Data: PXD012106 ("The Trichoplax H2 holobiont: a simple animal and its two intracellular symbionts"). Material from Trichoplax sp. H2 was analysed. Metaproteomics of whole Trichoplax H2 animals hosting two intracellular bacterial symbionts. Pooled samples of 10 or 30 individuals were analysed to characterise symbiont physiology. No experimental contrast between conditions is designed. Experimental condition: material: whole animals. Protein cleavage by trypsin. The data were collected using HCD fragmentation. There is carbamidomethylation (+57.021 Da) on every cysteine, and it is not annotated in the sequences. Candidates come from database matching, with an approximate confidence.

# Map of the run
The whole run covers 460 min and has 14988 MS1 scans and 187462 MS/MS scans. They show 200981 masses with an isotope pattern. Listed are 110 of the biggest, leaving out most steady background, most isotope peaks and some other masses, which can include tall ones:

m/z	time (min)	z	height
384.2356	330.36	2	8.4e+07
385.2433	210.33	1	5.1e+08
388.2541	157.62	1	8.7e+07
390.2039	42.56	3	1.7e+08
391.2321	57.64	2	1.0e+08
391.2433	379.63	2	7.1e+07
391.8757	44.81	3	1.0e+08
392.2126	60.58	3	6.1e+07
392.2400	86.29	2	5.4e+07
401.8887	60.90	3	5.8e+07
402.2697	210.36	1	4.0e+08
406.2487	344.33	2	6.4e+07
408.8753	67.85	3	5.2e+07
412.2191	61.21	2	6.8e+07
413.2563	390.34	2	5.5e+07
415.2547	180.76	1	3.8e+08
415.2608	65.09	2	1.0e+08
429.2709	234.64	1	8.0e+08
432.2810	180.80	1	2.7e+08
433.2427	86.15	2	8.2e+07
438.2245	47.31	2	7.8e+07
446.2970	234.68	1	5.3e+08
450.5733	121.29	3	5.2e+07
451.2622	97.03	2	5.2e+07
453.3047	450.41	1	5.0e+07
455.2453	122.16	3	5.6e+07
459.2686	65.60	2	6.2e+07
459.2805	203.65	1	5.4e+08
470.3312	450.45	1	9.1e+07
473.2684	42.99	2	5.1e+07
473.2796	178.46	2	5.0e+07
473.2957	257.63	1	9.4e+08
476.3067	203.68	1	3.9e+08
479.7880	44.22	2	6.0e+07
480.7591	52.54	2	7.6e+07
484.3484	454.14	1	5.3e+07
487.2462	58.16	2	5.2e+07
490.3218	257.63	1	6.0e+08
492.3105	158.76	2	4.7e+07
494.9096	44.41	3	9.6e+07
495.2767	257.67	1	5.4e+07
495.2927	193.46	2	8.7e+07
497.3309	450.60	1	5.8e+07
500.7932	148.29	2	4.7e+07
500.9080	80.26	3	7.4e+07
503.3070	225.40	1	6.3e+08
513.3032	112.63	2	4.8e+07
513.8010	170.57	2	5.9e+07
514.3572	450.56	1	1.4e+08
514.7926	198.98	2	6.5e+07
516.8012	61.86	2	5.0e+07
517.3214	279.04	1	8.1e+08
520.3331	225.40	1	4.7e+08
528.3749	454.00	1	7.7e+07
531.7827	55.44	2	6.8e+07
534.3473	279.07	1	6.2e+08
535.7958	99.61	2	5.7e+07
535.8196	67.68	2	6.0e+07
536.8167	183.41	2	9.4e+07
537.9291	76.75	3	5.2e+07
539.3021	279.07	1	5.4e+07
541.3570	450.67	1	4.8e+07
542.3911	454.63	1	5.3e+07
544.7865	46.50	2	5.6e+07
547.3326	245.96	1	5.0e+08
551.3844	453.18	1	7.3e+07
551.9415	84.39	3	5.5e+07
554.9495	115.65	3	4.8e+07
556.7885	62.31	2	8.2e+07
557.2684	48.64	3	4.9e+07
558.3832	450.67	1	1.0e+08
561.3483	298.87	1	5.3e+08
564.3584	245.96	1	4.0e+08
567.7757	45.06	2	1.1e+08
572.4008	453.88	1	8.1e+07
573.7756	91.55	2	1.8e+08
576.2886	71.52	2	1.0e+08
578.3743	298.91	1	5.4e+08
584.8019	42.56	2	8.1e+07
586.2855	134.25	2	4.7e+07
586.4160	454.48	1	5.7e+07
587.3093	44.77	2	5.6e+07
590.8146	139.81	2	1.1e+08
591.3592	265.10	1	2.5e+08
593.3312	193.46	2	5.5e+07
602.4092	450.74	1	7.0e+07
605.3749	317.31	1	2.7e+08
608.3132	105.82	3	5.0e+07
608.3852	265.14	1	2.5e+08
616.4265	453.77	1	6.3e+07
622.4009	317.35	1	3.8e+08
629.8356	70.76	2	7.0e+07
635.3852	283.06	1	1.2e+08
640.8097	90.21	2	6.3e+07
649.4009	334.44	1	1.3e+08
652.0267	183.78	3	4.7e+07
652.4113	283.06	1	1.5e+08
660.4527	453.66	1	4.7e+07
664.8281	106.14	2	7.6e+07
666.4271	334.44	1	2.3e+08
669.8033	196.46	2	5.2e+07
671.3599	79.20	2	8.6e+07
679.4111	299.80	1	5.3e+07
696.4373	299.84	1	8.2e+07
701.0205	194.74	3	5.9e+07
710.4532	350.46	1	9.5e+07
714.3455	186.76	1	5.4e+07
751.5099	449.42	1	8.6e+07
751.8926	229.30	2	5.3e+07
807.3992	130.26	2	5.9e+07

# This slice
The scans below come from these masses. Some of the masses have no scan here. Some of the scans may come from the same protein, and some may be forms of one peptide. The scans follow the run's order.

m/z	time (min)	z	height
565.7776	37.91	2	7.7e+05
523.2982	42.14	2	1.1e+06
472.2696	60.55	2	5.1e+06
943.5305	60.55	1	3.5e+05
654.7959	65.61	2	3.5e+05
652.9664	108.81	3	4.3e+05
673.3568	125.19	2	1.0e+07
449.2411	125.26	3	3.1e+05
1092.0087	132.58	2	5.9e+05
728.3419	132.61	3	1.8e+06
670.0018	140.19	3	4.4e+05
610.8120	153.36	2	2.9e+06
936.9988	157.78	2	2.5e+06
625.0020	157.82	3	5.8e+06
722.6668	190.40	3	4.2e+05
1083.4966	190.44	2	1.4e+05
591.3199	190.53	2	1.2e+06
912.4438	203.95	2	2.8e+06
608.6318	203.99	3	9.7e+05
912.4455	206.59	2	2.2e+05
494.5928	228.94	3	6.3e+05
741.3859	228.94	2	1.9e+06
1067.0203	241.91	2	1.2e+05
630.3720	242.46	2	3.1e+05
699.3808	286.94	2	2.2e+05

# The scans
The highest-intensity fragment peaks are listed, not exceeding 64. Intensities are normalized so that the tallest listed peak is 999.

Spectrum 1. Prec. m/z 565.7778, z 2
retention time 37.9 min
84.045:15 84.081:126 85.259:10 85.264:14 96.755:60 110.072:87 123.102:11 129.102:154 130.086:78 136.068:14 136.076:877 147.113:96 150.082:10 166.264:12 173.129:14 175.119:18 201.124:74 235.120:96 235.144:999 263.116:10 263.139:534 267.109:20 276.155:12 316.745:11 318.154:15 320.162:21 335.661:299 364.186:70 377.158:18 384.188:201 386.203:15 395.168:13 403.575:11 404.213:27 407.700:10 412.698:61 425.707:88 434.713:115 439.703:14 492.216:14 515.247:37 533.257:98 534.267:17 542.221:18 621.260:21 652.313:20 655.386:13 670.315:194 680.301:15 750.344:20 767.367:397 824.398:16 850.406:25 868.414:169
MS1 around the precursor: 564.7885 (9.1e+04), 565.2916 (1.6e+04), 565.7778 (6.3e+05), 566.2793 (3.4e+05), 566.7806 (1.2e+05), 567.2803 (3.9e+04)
Ion assignments: 147.113 = y1+, 276.155 = y2+, 404.213 = y3+, 533.257 = y4+, 670.315 = y5+, 335.661 = y5++, 767.367 = y6+, 384.188 = y6++, 868.414 = y7+, 434.713 = y7++, 263.139 = b2+, 364.186 = b3+, 129.102 = y1-H2O+, 130.086 = y1-NH3+, 386.203 = y3-H2O+, 515.247 = y4-H2O+, 750.344 = y6-NH3+, 850.406 = y7-H2O+, 425.707 = y7-H2O++, 235.144 = a2+, 173.129 = int VT-CO, 201.124 = int VT, 235.120 = int PH, 267.109 = int HE, 377.158 = int HEQ-H2O, 395.168 = int HEQ, 492.216 = int PHEQ, 621.260 = int PHEQE, 84.045 = imm(E-H2O), 84.081 = imm(K-NH3), 110.072 = imm(H), 136.076 = imm(Y)
Assignment: YVTPHEQEK (prob. 99%)

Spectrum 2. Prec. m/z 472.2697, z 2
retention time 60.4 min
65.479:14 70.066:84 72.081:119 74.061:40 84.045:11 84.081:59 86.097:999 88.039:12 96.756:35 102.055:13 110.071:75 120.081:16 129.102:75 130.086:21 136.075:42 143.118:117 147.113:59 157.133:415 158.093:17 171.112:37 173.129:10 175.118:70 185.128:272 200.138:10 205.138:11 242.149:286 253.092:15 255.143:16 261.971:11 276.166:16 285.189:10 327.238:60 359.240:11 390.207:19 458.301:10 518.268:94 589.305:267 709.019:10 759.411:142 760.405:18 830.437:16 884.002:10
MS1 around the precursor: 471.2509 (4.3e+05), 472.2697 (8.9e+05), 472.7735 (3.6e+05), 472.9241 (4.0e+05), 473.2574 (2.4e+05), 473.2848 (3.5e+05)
Ion assignments: 175.118 = y1+, 276.166 = y2+, 390.207 = y3+, 518.268 = y4+, 589.305 = y5+, 759.411 = y7+, 830.437 = y8+, 185.128 = b2+, 242.149 = b3+, 158.093 = y1-NH3+, 157.133 = a2+, 143.118 = int GL-CO, 171.112 = int GL, 74.061 = imm(T), 84.045 = imm(Q-NH3), 86.097 = imm(L/I)
Assignment: LAGLAQNTR (prob. 99%)

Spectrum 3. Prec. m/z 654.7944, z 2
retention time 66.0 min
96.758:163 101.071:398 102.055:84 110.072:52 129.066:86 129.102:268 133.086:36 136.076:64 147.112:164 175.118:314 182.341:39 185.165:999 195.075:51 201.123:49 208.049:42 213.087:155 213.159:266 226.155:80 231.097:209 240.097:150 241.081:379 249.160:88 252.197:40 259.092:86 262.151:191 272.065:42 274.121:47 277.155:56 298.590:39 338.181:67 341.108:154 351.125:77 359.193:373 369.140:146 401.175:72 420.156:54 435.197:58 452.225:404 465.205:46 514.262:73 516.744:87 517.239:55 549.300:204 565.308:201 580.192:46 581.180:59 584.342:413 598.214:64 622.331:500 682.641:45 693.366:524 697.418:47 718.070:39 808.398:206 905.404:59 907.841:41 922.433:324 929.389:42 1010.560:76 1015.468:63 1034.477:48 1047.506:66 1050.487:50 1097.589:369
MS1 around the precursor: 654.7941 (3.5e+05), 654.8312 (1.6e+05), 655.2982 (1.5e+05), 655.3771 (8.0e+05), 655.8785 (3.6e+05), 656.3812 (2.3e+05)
Ion assignments: 175.118 = y1+, 338.181 = y2+, 452.225 = y3+, 565.308 = y4+, 622.331 = y5+, 693.366 = y6+, 808.398 = y7+, 922.433 = y8+, 1050.487 = y9+, 259.092 = b2+, 435.197 = y3-NH3+, 905.404 = y8-NH3+, 516.744 = y9-H2O++, 517.239 = y9-NH3++, 241.081 = b2-H2O+, 369.140 = b3-H2O+, 598.214 = b5-H2O+, 102.055 = a1+, 231.097 = a2+, 101.071 = imm(Q), 136.076 = imm(Y)
Assignment: EEQNDAGINYR (prob. 99%)

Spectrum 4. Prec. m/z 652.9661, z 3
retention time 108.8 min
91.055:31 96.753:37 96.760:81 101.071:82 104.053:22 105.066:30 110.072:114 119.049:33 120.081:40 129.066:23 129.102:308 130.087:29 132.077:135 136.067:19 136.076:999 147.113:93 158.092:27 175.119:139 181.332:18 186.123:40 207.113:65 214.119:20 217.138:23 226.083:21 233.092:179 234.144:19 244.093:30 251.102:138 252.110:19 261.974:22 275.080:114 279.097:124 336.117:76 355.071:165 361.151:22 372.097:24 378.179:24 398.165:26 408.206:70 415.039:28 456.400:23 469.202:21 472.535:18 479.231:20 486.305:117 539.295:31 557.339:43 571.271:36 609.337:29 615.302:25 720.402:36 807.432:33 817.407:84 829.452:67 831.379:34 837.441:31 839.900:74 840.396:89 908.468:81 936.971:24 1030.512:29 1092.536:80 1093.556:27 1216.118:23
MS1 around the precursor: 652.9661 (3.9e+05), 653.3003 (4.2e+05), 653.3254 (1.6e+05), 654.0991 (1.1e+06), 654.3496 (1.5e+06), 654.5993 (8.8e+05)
Ion assignments: 175.119 = y1+, 486.305 = y4+, 557.339 = y5+, 720.402 = y6+, 807.432 = y7+, 1092.536 = y10+, 615.302 = y11++, 839.900 = y16++, 279.097 = b2+, 336.117 = b3+, 158.092 = y1-NH3+, 186.123 = y3-H2O++, 831.379 = y16-NH3++, 251.102 = a2+, 101.071 = int GA-CO, 129.066 = int GA, 244.093 = int DGA, 110.072 = imm(H), 136.076 = imm(Y), 840.396 = y16++ M+1
Assignment: YDGAASYHGNNSYAPTLR (prob. 99%)

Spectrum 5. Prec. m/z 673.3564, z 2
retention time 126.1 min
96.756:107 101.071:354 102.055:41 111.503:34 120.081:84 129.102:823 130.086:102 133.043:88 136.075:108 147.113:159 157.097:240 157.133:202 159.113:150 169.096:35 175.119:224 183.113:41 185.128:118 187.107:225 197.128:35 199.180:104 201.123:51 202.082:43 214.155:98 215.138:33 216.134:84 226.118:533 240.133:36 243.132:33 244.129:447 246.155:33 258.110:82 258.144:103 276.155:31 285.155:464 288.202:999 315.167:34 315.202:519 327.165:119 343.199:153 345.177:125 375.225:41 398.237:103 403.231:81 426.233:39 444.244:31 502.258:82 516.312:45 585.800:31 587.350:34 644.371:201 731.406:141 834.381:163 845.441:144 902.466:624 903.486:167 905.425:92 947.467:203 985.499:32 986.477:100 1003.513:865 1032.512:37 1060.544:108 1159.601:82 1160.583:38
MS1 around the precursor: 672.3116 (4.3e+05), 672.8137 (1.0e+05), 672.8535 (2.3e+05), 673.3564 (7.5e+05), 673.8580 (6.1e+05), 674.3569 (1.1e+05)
Ion assignments: 175.119 = y1+, 288.202 = y2+, 403.231 = y3+, 516.312 = y4+, 587.350 = y5+, 644.371 = y6+, 731.406 = y7+, 845.441 = y8+, 902.466 = y9+, 1003.513 = y10+, 502.258 = y10++, 1159.601 = y12+, 187.107 = b2+, 244.129 = b3+, 343.199 = b4+, 444.244 = b5+, 985.499 = y10-H2O+, 169.096 = b2-H2O+, 226.118 = b3-H2O+, 426.233 = b5-H2O+, 159.113 = a2+, 216.134 = a3+, 315.202 = a4+, 129.102 = int GV-CO, 157.097 = int GV, 157.133 = int AL-CO, 183.113 = int VT-H2O, 185.128 = int AL, 201.123 = int VT, 202.082 = int NS, 240.133 = int GVT-H2O, 258.144 = int GVT, 315.167 = int GVTG, 345.177 = int SGVT
Assignment: VSGVTGNSGALDIR (prob. 99%)

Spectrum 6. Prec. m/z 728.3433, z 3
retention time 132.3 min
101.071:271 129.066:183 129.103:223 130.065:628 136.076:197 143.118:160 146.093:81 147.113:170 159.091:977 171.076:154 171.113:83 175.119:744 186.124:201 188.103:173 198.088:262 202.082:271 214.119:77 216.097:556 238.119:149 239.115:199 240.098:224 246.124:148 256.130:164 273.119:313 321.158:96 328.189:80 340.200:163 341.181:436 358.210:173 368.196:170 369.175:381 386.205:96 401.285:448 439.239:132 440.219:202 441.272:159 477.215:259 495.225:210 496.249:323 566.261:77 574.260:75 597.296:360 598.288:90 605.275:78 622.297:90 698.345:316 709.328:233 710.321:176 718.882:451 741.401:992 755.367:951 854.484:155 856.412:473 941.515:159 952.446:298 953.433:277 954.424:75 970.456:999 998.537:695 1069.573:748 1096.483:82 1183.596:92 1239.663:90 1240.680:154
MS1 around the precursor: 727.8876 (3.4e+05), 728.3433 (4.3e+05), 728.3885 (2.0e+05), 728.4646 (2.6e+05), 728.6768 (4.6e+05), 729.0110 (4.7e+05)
Ion assignments: 175.119 = y1+, 496.249 = y4+, 597.296 = y5+, 698.345 = y6+, 755.367 = y7+, 856.412 = y8+, 970.456 = y9+, 321.158 = y2-NH3+, 952.446 = y9-H2O+, 953.433 = y9-NH3+, 477.215 = y9-NH3++, 239.115 = b2-H2O+, 240.098 = b2-NH3+, 495.225 = b5-NH3+, 622.297 = b6-H2O+, 709.328 = b7-H2O+, 1096.483 = b10-H2O+, 101.071 = a1+, 186.124 = int NV-CO, 188.103 = int QS-CO, 198.088 = int QS-H2O, 202.082 = int SN, 214.119 = int NV, 216.097 = int QS, 238.119 = int GPT-H2O, 256.130 = int GPT, 273.119 = int NTG, 136.076 = imm(Y), 159.091 = imm(W)
Assignment: QQGPTQSWSNVNTGTTGTYR (prob. 90%)

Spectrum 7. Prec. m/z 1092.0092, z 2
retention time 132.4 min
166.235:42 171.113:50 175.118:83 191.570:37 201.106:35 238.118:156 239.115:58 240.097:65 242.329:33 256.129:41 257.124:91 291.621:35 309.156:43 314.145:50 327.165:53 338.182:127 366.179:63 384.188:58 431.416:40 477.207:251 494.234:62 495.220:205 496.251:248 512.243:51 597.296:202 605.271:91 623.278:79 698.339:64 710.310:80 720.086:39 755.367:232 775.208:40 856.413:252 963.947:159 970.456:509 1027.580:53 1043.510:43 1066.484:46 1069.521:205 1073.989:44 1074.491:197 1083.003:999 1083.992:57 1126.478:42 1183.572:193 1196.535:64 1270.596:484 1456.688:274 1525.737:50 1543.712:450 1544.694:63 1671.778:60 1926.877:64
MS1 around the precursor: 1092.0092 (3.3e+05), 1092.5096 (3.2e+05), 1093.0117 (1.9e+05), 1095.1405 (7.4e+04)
The same neutral mass as scan 6, at another charge and at about the same time. Recurring here: scan 6's y1+, y4+, y5+, y6+, y7+, y8+ and y9+.
Ion assignments: 175.118 = y1+, 338.182 = y2+, 496.251 = y4+, 597.296 = y5+, 698.339 = y6+, 755.367 = y7+, 856.413 = y8+, 970.456 = y9+, 1069.521 = y10+, 1183.572 = y11+, 1270.596 = y12+, 1456.688 = y13+, 1543.712 = y14+, 1671.778 = y15+, 1926.877 = y18+, 963.947 = y18++, 257.124 = b2+, 314.145 = b3+, 512.243 = b5+, 239.115 = b2-H2O+, 240.097 = b2-NH3+, 494.234 = b5-H2O+, 495.220 = b5-NH3+, 623.278 = b6-NH3+, 710.310 = b7-NH3+, 1196.535 = b11-NH3+, 1083.003 = p-H2O++, 238.118 = int GPT-H2O, 256.129 = int GPT, 309.156 = int PTQ-H2O, 327.165 = int PTQ, 384.188 = int QGPT
Assignment: QQGPTQSWSNVNTGTTGTYR (prob. 99%)

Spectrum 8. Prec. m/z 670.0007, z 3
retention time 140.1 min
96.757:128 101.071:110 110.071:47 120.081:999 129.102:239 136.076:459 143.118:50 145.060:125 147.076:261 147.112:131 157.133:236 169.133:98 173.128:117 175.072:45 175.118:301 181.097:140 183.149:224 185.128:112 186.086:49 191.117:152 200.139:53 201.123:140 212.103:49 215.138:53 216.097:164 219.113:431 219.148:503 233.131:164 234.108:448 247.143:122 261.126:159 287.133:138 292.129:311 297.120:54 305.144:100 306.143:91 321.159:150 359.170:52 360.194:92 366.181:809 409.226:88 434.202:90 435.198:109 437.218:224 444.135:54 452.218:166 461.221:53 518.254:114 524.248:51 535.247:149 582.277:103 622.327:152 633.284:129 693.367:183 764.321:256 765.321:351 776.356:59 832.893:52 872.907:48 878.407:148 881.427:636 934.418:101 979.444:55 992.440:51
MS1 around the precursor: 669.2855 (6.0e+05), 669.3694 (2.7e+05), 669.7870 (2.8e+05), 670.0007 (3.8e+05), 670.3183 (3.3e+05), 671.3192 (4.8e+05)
Against scan 3, this peptide measures about 699.41 Da heavier. The peaks in common include scan 3's y1+, y3+, y5+ and y6+.
Ion assignments: 175.118 = y1+, 452.218 = y3+, 622.327 = y5+, 693.367 = y6+, 776.356 = y13++, 832.893 = y14++, 881.427 = y15++, 247.143 = b2+, 321.159 = y2-NH3+, 435.198 = y3-NH3+, 872.907 = y15-NH3++, 219.148 = a2+, 101.071 = imm(Q), 120.081 = imm(F), 136.076 = imm(Y)
Assignment: FVPLSREEQNDAGINYR (prob. 90%)

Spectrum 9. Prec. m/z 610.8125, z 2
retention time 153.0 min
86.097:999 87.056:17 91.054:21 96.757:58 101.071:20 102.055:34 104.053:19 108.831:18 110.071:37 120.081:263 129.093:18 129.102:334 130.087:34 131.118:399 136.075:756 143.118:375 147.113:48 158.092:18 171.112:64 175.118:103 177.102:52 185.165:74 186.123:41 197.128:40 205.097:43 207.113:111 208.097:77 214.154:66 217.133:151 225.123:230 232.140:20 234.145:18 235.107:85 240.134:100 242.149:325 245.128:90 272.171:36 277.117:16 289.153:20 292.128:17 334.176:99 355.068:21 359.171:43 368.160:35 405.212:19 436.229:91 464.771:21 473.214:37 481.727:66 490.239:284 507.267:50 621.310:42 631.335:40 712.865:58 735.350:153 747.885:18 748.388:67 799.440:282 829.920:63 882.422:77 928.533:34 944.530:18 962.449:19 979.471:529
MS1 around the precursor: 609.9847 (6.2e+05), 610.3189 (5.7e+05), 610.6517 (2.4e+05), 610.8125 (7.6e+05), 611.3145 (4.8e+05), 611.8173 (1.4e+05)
Ion assignments: 175.118 = y1+, 232.140 = y2+, 436.229 = y4+, 507.267 = y5+, 621.310 = y6+, 735.350 = y7+, 882.422 = y8+, 979.471 = y9+, 490.239 = y9++, 242.149 = b2+, 158.092 = y1-NH3+, 962.449 = y9-NH3+, 481.727 = y9-NH3++, 225.123 = b2-NH3+, 214.154 = a2+, 177.102 = int GF-CO, 205.097 = int GF, 217.133 = int PF-CO, 245.128 = int PF, 359.171 = int PFN, 473.214 = int PFNN, 86.097 = imm(L/I), 87.056 = imm(N), 101.071 = imm(Q), 120.081 = imm(F)
Assignment: LQPFNNAGFGR (prob. 99%)

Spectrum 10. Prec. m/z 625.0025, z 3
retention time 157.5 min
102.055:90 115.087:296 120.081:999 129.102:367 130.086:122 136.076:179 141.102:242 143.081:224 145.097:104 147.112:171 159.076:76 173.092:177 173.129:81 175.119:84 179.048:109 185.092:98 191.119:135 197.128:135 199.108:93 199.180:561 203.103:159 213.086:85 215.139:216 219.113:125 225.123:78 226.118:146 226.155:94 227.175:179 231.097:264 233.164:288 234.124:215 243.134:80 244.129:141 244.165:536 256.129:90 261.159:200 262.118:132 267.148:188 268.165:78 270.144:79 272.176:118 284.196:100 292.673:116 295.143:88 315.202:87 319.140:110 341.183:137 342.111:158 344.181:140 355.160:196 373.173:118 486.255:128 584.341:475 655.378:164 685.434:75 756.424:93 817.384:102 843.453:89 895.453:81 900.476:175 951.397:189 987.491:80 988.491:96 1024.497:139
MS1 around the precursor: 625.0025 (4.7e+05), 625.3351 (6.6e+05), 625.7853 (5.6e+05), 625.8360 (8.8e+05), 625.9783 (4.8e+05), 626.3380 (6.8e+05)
Ion assignments: 147.112 = y1+, 244.165 = y2+, 315.202 = y3+, 584.341 = y6+, 292.673 = y6++, 655.378 = y7+, 756.424 = y8+, 843.453 = y9+, 900.476 = y10+, 143.081 = b2+, 244.129 = b3+, 373.173 = b4+, 486.255 = b5+, 129.102 = y1-H2O+, 130.086 = y1-NH3+, 226.155 = y2-H2O+, 226.118 = b3-H2O+, 355.160 = b4-H2O+, 115.087 = a2+, 270.144 = int TAP, 341.183 = int APTA, 344.181 = int TEI, 102.055 = imm(E)
Assignment: AATEIITATTGSTAPTAAPK (prob. 99%)

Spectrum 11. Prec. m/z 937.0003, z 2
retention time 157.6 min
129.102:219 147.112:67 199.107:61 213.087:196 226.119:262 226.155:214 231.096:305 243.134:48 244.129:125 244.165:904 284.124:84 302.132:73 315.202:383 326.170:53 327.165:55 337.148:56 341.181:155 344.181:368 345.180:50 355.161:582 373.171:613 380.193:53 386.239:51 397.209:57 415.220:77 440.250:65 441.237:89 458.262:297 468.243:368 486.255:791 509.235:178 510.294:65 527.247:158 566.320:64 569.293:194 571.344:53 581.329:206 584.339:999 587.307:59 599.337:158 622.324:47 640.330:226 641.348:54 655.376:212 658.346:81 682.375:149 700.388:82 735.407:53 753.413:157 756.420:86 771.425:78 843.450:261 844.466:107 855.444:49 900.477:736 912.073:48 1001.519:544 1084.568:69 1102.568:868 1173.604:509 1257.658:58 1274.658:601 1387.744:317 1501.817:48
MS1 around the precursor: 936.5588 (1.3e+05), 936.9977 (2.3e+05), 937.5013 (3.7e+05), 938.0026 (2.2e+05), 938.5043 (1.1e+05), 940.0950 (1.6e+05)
Same neutral mass as scan 10, at another charge and at about the same time. The peaks in common include scan 10's y1+, y2+, y3+, y6+, y7+, y8+, y9+ and y10+.
Ion assignments: 147.112 = y1+, 244.165 = y2+, 315.202 = y3+, 386.239 = y4+, 584.339 = y6+, 655.376 = y7+, 756.420 = y8+, 843.450 = y9+, 900.477 = y10+, 1001.519 = y11+, 1102.568 = y12+, 1173.604 = y13+, 587.307 = y13++, 1274.658 = y14+, 1387.744 = y15+, 244.129 = b3+, 373.171 = b4+, 486.255 = b5+, 599.337 = b6+, 700.388 = b7+, 771.425 = b8+, 129.102 = y1-H2O+, 226.155 = y2-H2O+, 1084.568 = y12-H2O+, 226.119 = b3-H2O+, 355.161 = b4-H2O+, 468.243 = b5-H2O+, 581.329 = b6-H2O+, 682.375 = b7-H2O+, 753.413 = b8-H2O+, 458.262 = a5+, 571.344 = a6+, 199.107 = int PT, 213.087 = int TE-H2O, 231.096 = int TE, 243.134 = int EI, 284.124 = int ATE-H2O, 302.132 = int ATE, 326.170 = int TEI-H2O, 341.181 = int APTA, 344.181 = int TEI, 415.220 = int ATEI
Assignment: AATEIITATTGSTAPTAAPK (prob. 99%)

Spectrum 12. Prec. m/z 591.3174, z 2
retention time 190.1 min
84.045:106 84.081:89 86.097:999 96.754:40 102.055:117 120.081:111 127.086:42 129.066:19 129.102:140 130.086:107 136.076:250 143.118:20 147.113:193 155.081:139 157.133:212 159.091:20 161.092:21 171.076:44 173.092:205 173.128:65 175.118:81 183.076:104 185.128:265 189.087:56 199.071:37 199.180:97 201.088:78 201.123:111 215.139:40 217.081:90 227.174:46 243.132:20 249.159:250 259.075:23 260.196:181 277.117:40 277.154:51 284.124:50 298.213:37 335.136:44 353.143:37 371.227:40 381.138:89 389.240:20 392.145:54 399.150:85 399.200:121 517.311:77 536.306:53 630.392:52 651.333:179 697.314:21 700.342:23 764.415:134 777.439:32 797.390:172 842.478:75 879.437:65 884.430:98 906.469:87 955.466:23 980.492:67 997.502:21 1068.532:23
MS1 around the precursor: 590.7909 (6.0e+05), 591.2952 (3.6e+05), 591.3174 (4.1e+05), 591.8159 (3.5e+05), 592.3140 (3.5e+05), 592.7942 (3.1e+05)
Ion assignments: 175.118 = y1+, 700.342 = y5+, 797.390 = y6+, 399.200 = y6++, 884.430 = y7+, 997.502 = y8+, 1068.532 = y9+, 185.128 = b2+, 298.213 = b3+, 980.492 = y8-NH3+, 157.133 = a2+, 86.097 = imm(L/I), 120.081 = imm(F), 136.076 = imm(Y)
Assignment: IALSPFNTYR (prob. 99%)
Further peaks fit a co-eluting peptide: EATDLDFELK (2+), giving 147.113 = y1+, 201.088 = b2+, 260.196 = y2+, 389.240 = y3+, 536.306 = y4+, 651.333 = y5+, 764.415 = y6+

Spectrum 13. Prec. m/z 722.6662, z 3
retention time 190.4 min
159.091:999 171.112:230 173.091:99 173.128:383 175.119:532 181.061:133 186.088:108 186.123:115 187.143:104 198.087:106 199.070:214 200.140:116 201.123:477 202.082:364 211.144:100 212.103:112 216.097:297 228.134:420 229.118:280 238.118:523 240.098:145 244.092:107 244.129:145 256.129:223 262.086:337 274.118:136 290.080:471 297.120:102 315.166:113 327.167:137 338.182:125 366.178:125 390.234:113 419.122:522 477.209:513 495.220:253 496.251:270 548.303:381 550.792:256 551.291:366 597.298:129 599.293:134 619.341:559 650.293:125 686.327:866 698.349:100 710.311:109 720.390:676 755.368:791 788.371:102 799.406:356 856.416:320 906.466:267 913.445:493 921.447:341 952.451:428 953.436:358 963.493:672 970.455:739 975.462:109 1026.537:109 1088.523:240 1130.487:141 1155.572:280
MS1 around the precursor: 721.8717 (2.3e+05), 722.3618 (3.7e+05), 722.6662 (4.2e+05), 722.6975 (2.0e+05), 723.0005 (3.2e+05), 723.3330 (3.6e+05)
Relative to scan 7, the neutral mass is about 17.03 Da lighter. Recurring here: scan 7's y1+, y2+, y4+, y5+, y6+, y7+, y8+ and y9+. Shifted by that mass: scan 7's b2+ to 240.098, b3+ to 297.120, b5+ to 495.220.
Ion assignments: 175.119 = y1+, 338.182 = y2+, 496.251 = y4+, 597.298 = y5+, 698.349 = y6+, 755.368 = y7+, 856.416 = y8+, 970.455 = y9+, 240.098 = b2+, 297.120 = b3+, 495.220 = b5+, 710.311 = b7+, 952.451 = y9-H2O+, 953.436 = y9-NH3+, 477.209 = b5-H2O+, 212.103 = a2+, 238.118 = int GPT-H2O, 256.129 = int GPT, 315.166 = int VNT, 327.167 = int PTQ, 159.091 = imm(W)
Assignment: [Gln->pyro-Glu]-QQGPTQSWSNVNTGTTGTYR (prob. 99%)

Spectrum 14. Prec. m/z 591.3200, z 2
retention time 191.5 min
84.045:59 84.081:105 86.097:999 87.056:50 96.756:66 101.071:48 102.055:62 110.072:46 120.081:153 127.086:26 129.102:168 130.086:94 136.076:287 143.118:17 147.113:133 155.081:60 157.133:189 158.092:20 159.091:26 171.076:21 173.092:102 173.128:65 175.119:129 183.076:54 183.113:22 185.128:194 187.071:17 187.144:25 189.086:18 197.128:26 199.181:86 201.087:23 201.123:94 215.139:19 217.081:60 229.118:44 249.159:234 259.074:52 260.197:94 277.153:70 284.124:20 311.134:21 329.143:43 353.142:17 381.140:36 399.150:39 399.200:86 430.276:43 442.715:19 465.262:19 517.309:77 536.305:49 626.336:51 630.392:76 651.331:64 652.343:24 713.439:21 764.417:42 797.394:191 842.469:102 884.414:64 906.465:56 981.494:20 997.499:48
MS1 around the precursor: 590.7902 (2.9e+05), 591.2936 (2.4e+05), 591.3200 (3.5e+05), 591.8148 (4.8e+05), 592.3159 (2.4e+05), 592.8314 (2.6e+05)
The same precursor as scan 12. Shared peaks include scan 12's b2+, y1+, y6+ and y6++.
Ion assignments: 175.119 = y1+, 797.394 = y6+, 399.200 = y6++, 442.715 = y7++, 185.128 = b2+, 158.092 = y1-NH3+, 157.133 = a2+, 173.128 = int LS-CO, 183.113 = int LS-H2O, 201.123 = int LS, 86.097 = imm(L/I), 87.056 = imm(N), 120.081 = imm(F), 136.076 = imm(Y)
Assignment: IALSPFNTYR (prob. 90%)
Further peaks fit a co-eluting peptide: YIEM[Oxidation]ISAAIR (2+), giving 277.153 = b2+, 430.276 = y4+, 517.309 = y5+, 630.392 = y6+, 906.465 = y8+

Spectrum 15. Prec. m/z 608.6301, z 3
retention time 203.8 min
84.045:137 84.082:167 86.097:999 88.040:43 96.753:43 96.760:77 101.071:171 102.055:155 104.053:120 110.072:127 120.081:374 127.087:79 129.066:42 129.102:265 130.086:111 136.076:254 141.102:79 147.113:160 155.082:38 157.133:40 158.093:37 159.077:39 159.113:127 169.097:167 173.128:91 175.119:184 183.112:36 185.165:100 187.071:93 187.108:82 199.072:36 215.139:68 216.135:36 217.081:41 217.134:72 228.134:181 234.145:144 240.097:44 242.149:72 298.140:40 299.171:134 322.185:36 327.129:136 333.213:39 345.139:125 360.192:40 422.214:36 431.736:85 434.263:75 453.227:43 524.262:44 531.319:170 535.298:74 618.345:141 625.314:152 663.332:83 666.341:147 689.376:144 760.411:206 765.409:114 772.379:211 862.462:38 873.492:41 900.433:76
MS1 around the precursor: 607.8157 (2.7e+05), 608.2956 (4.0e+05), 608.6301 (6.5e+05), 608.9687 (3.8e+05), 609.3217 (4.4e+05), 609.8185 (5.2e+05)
Ion assignments: 147.113 = y1+, 234.145 = y2+, 333.213 = y3+, 434.263 = y4+, 531.319 = y5+, 618.345 = y6+, 765.409 = y7+, 862.462 = y8+, 431.736 = y8++, 228.134 = b2+, 299.171 = b3+, 129.102 = y1-H2O+, 130.086 = y1-NH3+, 216.135 = y2-H2O+, 327.129 = int GDGP, 345.139 = int TEGG, 84.045 = imm(E-H2O), 84.082 = imm(K-NH3), 86.097 = imm(L/I), 88.040 = imm(D), 102.055 = imm(E), 120.081 = imm(F)
Assignment: INAFTEGGDGPFSPTVSK (prob. 99%)
Further peaks fit a co-eluting peptide: VSEQFTAMFR (2+), giving 175.119 = y1+, 187.108 = b2+, 322.185 = y2+, 453.227 = y3+, 524.262 = y4+, 625.314 = y5+, 772.379 = y6+, 900.433 = y7+

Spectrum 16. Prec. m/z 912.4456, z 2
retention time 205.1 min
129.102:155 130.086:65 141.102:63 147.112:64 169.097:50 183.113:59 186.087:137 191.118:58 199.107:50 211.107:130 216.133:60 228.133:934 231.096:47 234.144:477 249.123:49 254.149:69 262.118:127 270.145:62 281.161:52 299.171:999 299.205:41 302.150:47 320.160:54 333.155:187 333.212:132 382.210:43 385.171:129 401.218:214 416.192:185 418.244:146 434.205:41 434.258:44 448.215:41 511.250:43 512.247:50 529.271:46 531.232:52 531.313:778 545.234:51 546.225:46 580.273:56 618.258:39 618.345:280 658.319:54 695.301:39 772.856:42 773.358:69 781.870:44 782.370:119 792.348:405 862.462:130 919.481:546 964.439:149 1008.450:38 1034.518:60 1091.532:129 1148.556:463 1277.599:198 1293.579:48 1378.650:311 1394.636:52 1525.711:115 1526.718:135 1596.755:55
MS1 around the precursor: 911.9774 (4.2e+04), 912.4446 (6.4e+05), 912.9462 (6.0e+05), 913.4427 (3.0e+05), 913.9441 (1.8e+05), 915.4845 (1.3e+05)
The same neutral mass as scan 15, in a different charge state. Shared peaks include that scan's b3+, y1+, y2+, y3+, y4+, y5+, y6+ and y8+.
Ion assignments: 147.112 = y1+, 234.144 = y2+, 333.212 = y3+, 434.258 = y4+, 531.313 = y5+, 618.345 = y6+, 862.462 = y8+, 919.481 = y9+, 1034.518 = y10+, 1091.532 = y11+, 1148.556 = y12+, 1277.599 = y13+, 1378.650 = y14+, 1525.711 = y15+, 1596.755 = y16+, 228.133 = b2+, 299.171 = b3+, 1293.579 = b13+, 129.102 = y1-H2O+, 130.086 = y1-NH3+, 216.133 = y2-H2O+, 211.107 = b2-NH3+, 281.161 = b3-H2O+, 529.271 = b5-H2O+, 658.319 = b6-H2O+, 186.087 = int NA, 199.107 = int PT, 231.096 = int TE, 249.123 = int FT, 302.150 = int GPF, 320.160 = int AFT, 333.155 = int NAF, 434.205 = int NAFT, 1526.718 = y15+ M+1
Assignment: INAFTEGGDGPFSPTVSK (prob. 99%)

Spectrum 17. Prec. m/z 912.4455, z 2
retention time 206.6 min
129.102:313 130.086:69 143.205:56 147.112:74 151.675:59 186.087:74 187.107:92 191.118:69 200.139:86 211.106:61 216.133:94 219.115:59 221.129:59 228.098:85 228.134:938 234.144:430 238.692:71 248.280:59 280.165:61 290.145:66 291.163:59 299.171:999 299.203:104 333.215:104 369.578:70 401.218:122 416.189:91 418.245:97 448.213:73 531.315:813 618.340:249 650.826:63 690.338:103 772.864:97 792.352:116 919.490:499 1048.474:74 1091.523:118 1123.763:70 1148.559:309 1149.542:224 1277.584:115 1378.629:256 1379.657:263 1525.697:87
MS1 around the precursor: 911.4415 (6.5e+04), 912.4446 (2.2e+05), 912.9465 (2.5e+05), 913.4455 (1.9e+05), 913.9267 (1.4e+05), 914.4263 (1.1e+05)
The same precursor as scan 16, but 2 min later. The peaks in common include that scan's y5+, y6+, y9+, y11+, y12+, y13+, y14+ and y15+.
Ion assignments: 147.112 = y1+, 234.144 = y2+, 333.215 = y3+, 531.315 = y5+, 618.340 = y6+, 919.490 = y9+, 1091.523 = y11+, 1148.559 = y12+, 1277.584 = y13+, 1378.629 = y14+, 1525.697 = y15+, 228.134 = b2+, 299.171 = b3+, 129.102 = y1-H2O+, 130.086 = y1-NH3+, 216.133 = y2-H2O+, 211.106 = b2-NH3+, 200.139 = a2+, 186.087 = int NA, 187.107 = int VS
Assignment: INAFTEGGDGPFSPTVSK (prob. 99%)

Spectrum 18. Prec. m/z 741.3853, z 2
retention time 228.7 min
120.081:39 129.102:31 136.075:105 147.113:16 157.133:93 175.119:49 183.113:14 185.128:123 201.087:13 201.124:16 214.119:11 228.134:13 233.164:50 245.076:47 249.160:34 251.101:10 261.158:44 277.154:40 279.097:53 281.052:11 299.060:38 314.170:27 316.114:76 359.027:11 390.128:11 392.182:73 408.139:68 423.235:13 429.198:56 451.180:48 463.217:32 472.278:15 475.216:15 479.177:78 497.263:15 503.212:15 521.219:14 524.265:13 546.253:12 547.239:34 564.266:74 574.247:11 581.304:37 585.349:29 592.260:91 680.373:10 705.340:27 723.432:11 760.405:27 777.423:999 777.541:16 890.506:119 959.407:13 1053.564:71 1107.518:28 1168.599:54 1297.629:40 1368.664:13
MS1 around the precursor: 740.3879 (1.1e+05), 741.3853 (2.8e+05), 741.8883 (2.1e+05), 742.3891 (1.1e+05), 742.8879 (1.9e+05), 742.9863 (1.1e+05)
Ion assignments: 175.119 = y1+, 423.235 = y3+, 581.304 = y5+, 680.373 = y6+, 777.423 = y7+, 890.506 = y8+, 1053.564 = y9+, 1168.599 = y10+, 1297.629 = y11+, 1368.664 = y12+, 185.128 = b2+, 314.170 = b3+, 429.198 = b4+, 592.260 = b5+, 705.340 = b6+, 760.405 = y7-NH3+, 574.247 = b5-H2O+, 157.133 = a2+, 564.266 = a5+, 201.087 = int AE, 245.076 = int ED, 249.160 = int YI-CO, 251.101 = int DY-CO, 277.154 = int YI, 279.097 = int DY, 316.114 = int AED, 390.128 = int EDY-H2O, 392.182 = int DYI, 408.139 = int EDY, 479.177 = int AEDY, 521.219 = int EDYI, 120.081 = imm(F), 136.075 = imm(Y)
Assignment: IAEDYIPVSATFR (prob. 99%)

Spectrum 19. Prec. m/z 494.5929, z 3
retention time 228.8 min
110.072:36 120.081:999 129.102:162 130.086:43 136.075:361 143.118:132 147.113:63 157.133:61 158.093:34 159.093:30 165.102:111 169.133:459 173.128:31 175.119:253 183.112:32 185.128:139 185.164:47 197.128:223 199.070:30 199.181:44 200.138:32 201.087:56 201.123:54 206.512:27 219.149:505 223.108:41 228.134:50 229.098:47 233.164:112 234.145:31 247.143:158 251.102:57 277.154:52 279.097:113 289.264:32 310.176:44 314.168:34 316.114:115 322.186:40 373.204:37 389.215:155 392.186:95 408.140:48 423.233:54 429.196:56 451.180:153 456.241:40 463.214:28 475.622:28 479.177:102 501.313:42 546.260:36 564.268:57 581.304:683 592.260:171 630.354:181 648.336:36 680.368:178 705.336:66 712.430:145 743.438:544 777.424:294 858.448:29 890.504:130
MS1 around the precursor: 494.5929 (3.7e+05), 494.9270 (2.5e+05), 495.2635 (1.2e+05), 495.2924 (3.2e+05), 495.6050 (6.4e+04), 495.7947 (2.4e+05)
The same neutral mass as scan 18, at another charge and at about the same time. Shared peaks include that scan's b5+, b6+, y1+, y3+, y5+, y6+, y7+ and y8+.
Ion assignments: 175.119 = y1+, 322.186 = y2+, 423.233 = y3+, 581.304 = y5+, 680.368 = y6+, 777.424 = y7+, 389.215 = y7++, 890.504 = y8+, 185.128 = b2+, 314.168 = b3+, 429.196 = b4+, 592.260 = b5+, 705.336 = b6+, 158.093 = y1-NH3+, 564.268 = y5-NH3+, 157.133 = a2+, 169.133 = int PV-CO, 197.128 = int PV, 201.087 = int AE, 251.102 = int DY-CO, 277.154 = int YI, 279.097 = int DY, 316.114 = int AED, 408.140 = int EDY, 456.241 = int PVSAT, 479.177 = int AEDY, 120.081 = imm(F), 136.075 = imm(Y)
Assignment: IAEDYIPVSATFR (prob. 99%)

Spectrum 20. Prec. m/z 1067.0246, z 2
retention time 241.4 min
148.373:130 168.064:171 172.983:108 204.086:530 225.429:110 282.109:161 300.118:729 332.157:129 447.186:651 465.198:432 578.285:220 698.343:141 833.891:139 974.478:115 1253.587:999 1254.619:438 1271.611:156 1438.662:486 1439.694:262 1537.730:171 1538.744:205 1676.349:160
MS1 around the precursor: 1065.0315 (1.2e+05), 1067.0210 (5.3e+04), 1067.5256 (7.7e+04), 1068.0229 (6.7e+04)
Ion assignments: 1253.587 = y11+, 1538.744 = b14+, 465.198 = y4-NH3+, 578.285 = y5-NH3+
Assignment: QHLESTAIIENNTSIGYDK (prob. 60%)

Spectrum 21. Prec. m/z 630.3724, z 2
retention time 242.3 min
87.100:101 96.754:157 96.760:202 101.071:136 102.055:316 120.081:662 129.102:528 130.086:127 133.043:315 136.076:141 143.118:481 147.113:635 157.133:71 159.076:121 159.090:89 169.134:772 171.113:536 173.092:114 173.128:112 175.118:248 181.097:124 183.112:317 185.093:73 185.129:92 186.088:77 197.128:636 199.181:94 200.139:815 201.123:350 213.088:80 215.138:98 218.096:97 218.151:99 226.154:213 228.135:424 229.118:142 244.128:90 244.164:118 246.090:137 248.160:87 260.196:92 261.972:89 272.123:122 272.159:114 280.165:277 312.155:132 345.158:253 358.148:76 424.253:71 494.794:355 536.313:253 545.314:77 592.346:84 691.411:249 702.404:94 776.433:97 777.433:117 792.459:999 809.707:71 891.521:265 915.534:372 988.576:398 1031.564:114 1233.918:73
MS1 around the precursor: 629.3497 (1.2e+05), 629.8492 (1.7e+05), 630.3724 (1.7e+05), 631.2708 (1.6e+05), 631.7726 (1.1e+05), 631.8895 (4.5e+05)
Ion assignments: 147.113 = y1+, 260.196 = y2+, 592.346 = y5+, 691.411 = y6+, 792.459 = y7+, 891.521 = y8+, 988.576 = y9+, 494.794 = y9++, 545.314 = y10++, 171.113 = b2+, 272.159 = b3+, 129.102 = y1-H2O+, 130.086 = y1-NH3+, 536.313 = y10-H2O++, 143.118 = a2+, 244.164 = a3+, 120.081 = imm(F)
Assignment: LGTPVTVANFLK (prob. 99%)

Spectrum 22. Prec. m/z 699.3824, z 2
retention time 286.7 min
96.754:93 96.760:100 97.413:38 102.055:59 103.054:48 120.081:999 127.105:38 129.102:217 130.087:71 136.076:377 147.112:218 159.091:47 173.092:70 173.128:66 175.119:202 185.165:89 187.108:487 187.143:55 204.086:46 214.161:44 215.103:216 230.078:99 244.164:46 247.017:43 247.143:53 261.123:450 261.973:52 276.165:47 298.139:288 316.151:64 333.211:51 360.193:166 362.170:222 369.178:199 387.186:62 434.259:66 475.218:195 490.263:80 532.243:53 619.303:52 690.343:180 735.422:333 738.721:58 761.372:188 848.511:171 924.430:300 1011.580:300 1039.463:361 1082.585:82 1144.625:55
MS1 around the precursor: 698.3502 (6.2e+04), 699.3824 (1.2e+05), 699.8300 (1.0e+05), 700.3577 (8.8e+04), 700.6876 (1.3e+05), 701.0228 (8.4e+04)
Ion assignments: 147.112 = y1+, 333.211 = y3+, 434.259 = y4+, 735.422 = y7+, 848.511 = y8+, 1011.580 = y9+, 215.103 = b2+, 316.151 = b3+, 387.186 = b4+, 129.102 = y1-H2O+, 130.087 = y1-NH3+, 298.139 = b3-H2O+, 369.178 = b4-H2O+, 532.243 = b5-H2O+, 187.108 = a2+, 136.076 = imm(Y)
Assignment: DVTAYLTSITSVK (prob. 99%)

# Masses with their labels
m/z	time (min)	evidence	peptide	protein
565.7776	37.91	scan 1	YVTPHEQEK	Uncharacterized protein (B3SCK6)
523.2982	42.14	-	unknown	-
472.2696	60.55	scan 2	LAGLAQNTR	Uncharacterized protein (B3SCK6)
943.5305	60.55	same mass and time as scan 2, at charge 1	LAGLAQNTR	Uncharacterized protein (B3SCK6)
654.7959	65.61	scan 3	EEQNDAGINYR	Uncharacterized protein (B3SCK6)
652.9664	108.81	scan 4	YDGAASYHGNNSYAPTLR	Uncharacterized protein (B3SCK6)
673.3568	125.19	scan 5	VSGVTGNSGALDIR	Uncharacterized protein (B3SCK6)
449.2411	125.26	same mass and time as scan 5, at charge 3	VSGVTGNSGALDIR	Uncharacterized protein (B3SCK6)
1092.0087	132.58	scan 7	QQGPTQSWSNVNTGTTGTYR	Uncharacterized protein (B3SCK6)
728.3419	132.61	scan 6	QQGPTQSWSNVNTGTTGTYR	Uncharacterized protein (B3SCK6)
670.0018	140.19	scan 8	FVPLSREEQNDAGINYR	Uncharacterized protein (B3SCK6)
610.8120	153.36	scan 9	LQPFNNAGFGR	Uncharacterized protein (B3SCK6)
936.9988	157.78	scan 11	AATEIITATTGSTAPTAAPK	Uncharacterized protein (B3SCK6)
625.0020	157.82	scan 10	AATEIITATTGSTAPTAAPK	Uncharacterized protein (B3SCK6)
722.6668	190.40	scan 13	[Gln->pyro-Glu]-QQGPTQSWSNVNTGTTGTYR	Uncharacterized protein (B3SCK6)
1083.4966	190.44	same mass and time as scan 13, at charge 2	[Gln->pyro-Glu]-QQGPTQSWSNVNTGTTGTYR	Uncharacterized protein (B3SCK6)
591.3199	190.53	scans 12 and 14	IALSPFNTYR	Uncharacterized protein (B3SCK6)
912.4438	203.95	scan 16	INAFTEGGDGPFSPTVSK	Uncharacterized protein (B3SCK6)
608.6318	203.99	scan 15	INAFTEGGDGPFSPTVSK	Uncharacterized protein (B3SCK6)
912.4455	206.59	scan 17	INAFTEGGDGPFSPTVSK	Uncharacterized protein (B3SCK6)
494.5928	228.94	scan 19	IAEDYIPVSATFR	Uncharacterized protein (B3SCK6)
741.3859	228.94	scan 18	IAEDYIPVSATFR	Uncharacterized protein (B3SCK6)
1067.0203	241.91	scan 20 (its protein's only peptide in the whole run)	QHLESTAIIENNTSIGYDK (uncertain)	Calponin-homology (CH) domain-containing protein (B3RW00), if the peptide is right (rests on one peptide)
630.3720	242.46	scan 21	LGTPVTVANFLK	RWD domain-containing protein (B3SDR6)
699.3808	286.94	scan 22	DVTAYLTSITSVK	Uncharacterized protein (B3SCK6)

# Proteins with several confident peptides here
- Scans 1, 2, 3, 4, 5, 6, 7, 8, 9, 10, 11, 12, 13, 14, 15, 16, 17, 18, 19 and 22: 13 peptides of Uncharacterized protein (TRIADDRAFT_62006, B3SCK6, Trichoplax adhaerens). These scans cover residues 689-701, 703-712, 748-778, 783-811, 816-859, 916-933, 1180-1188 and 1279-1296 of its 1318 residues.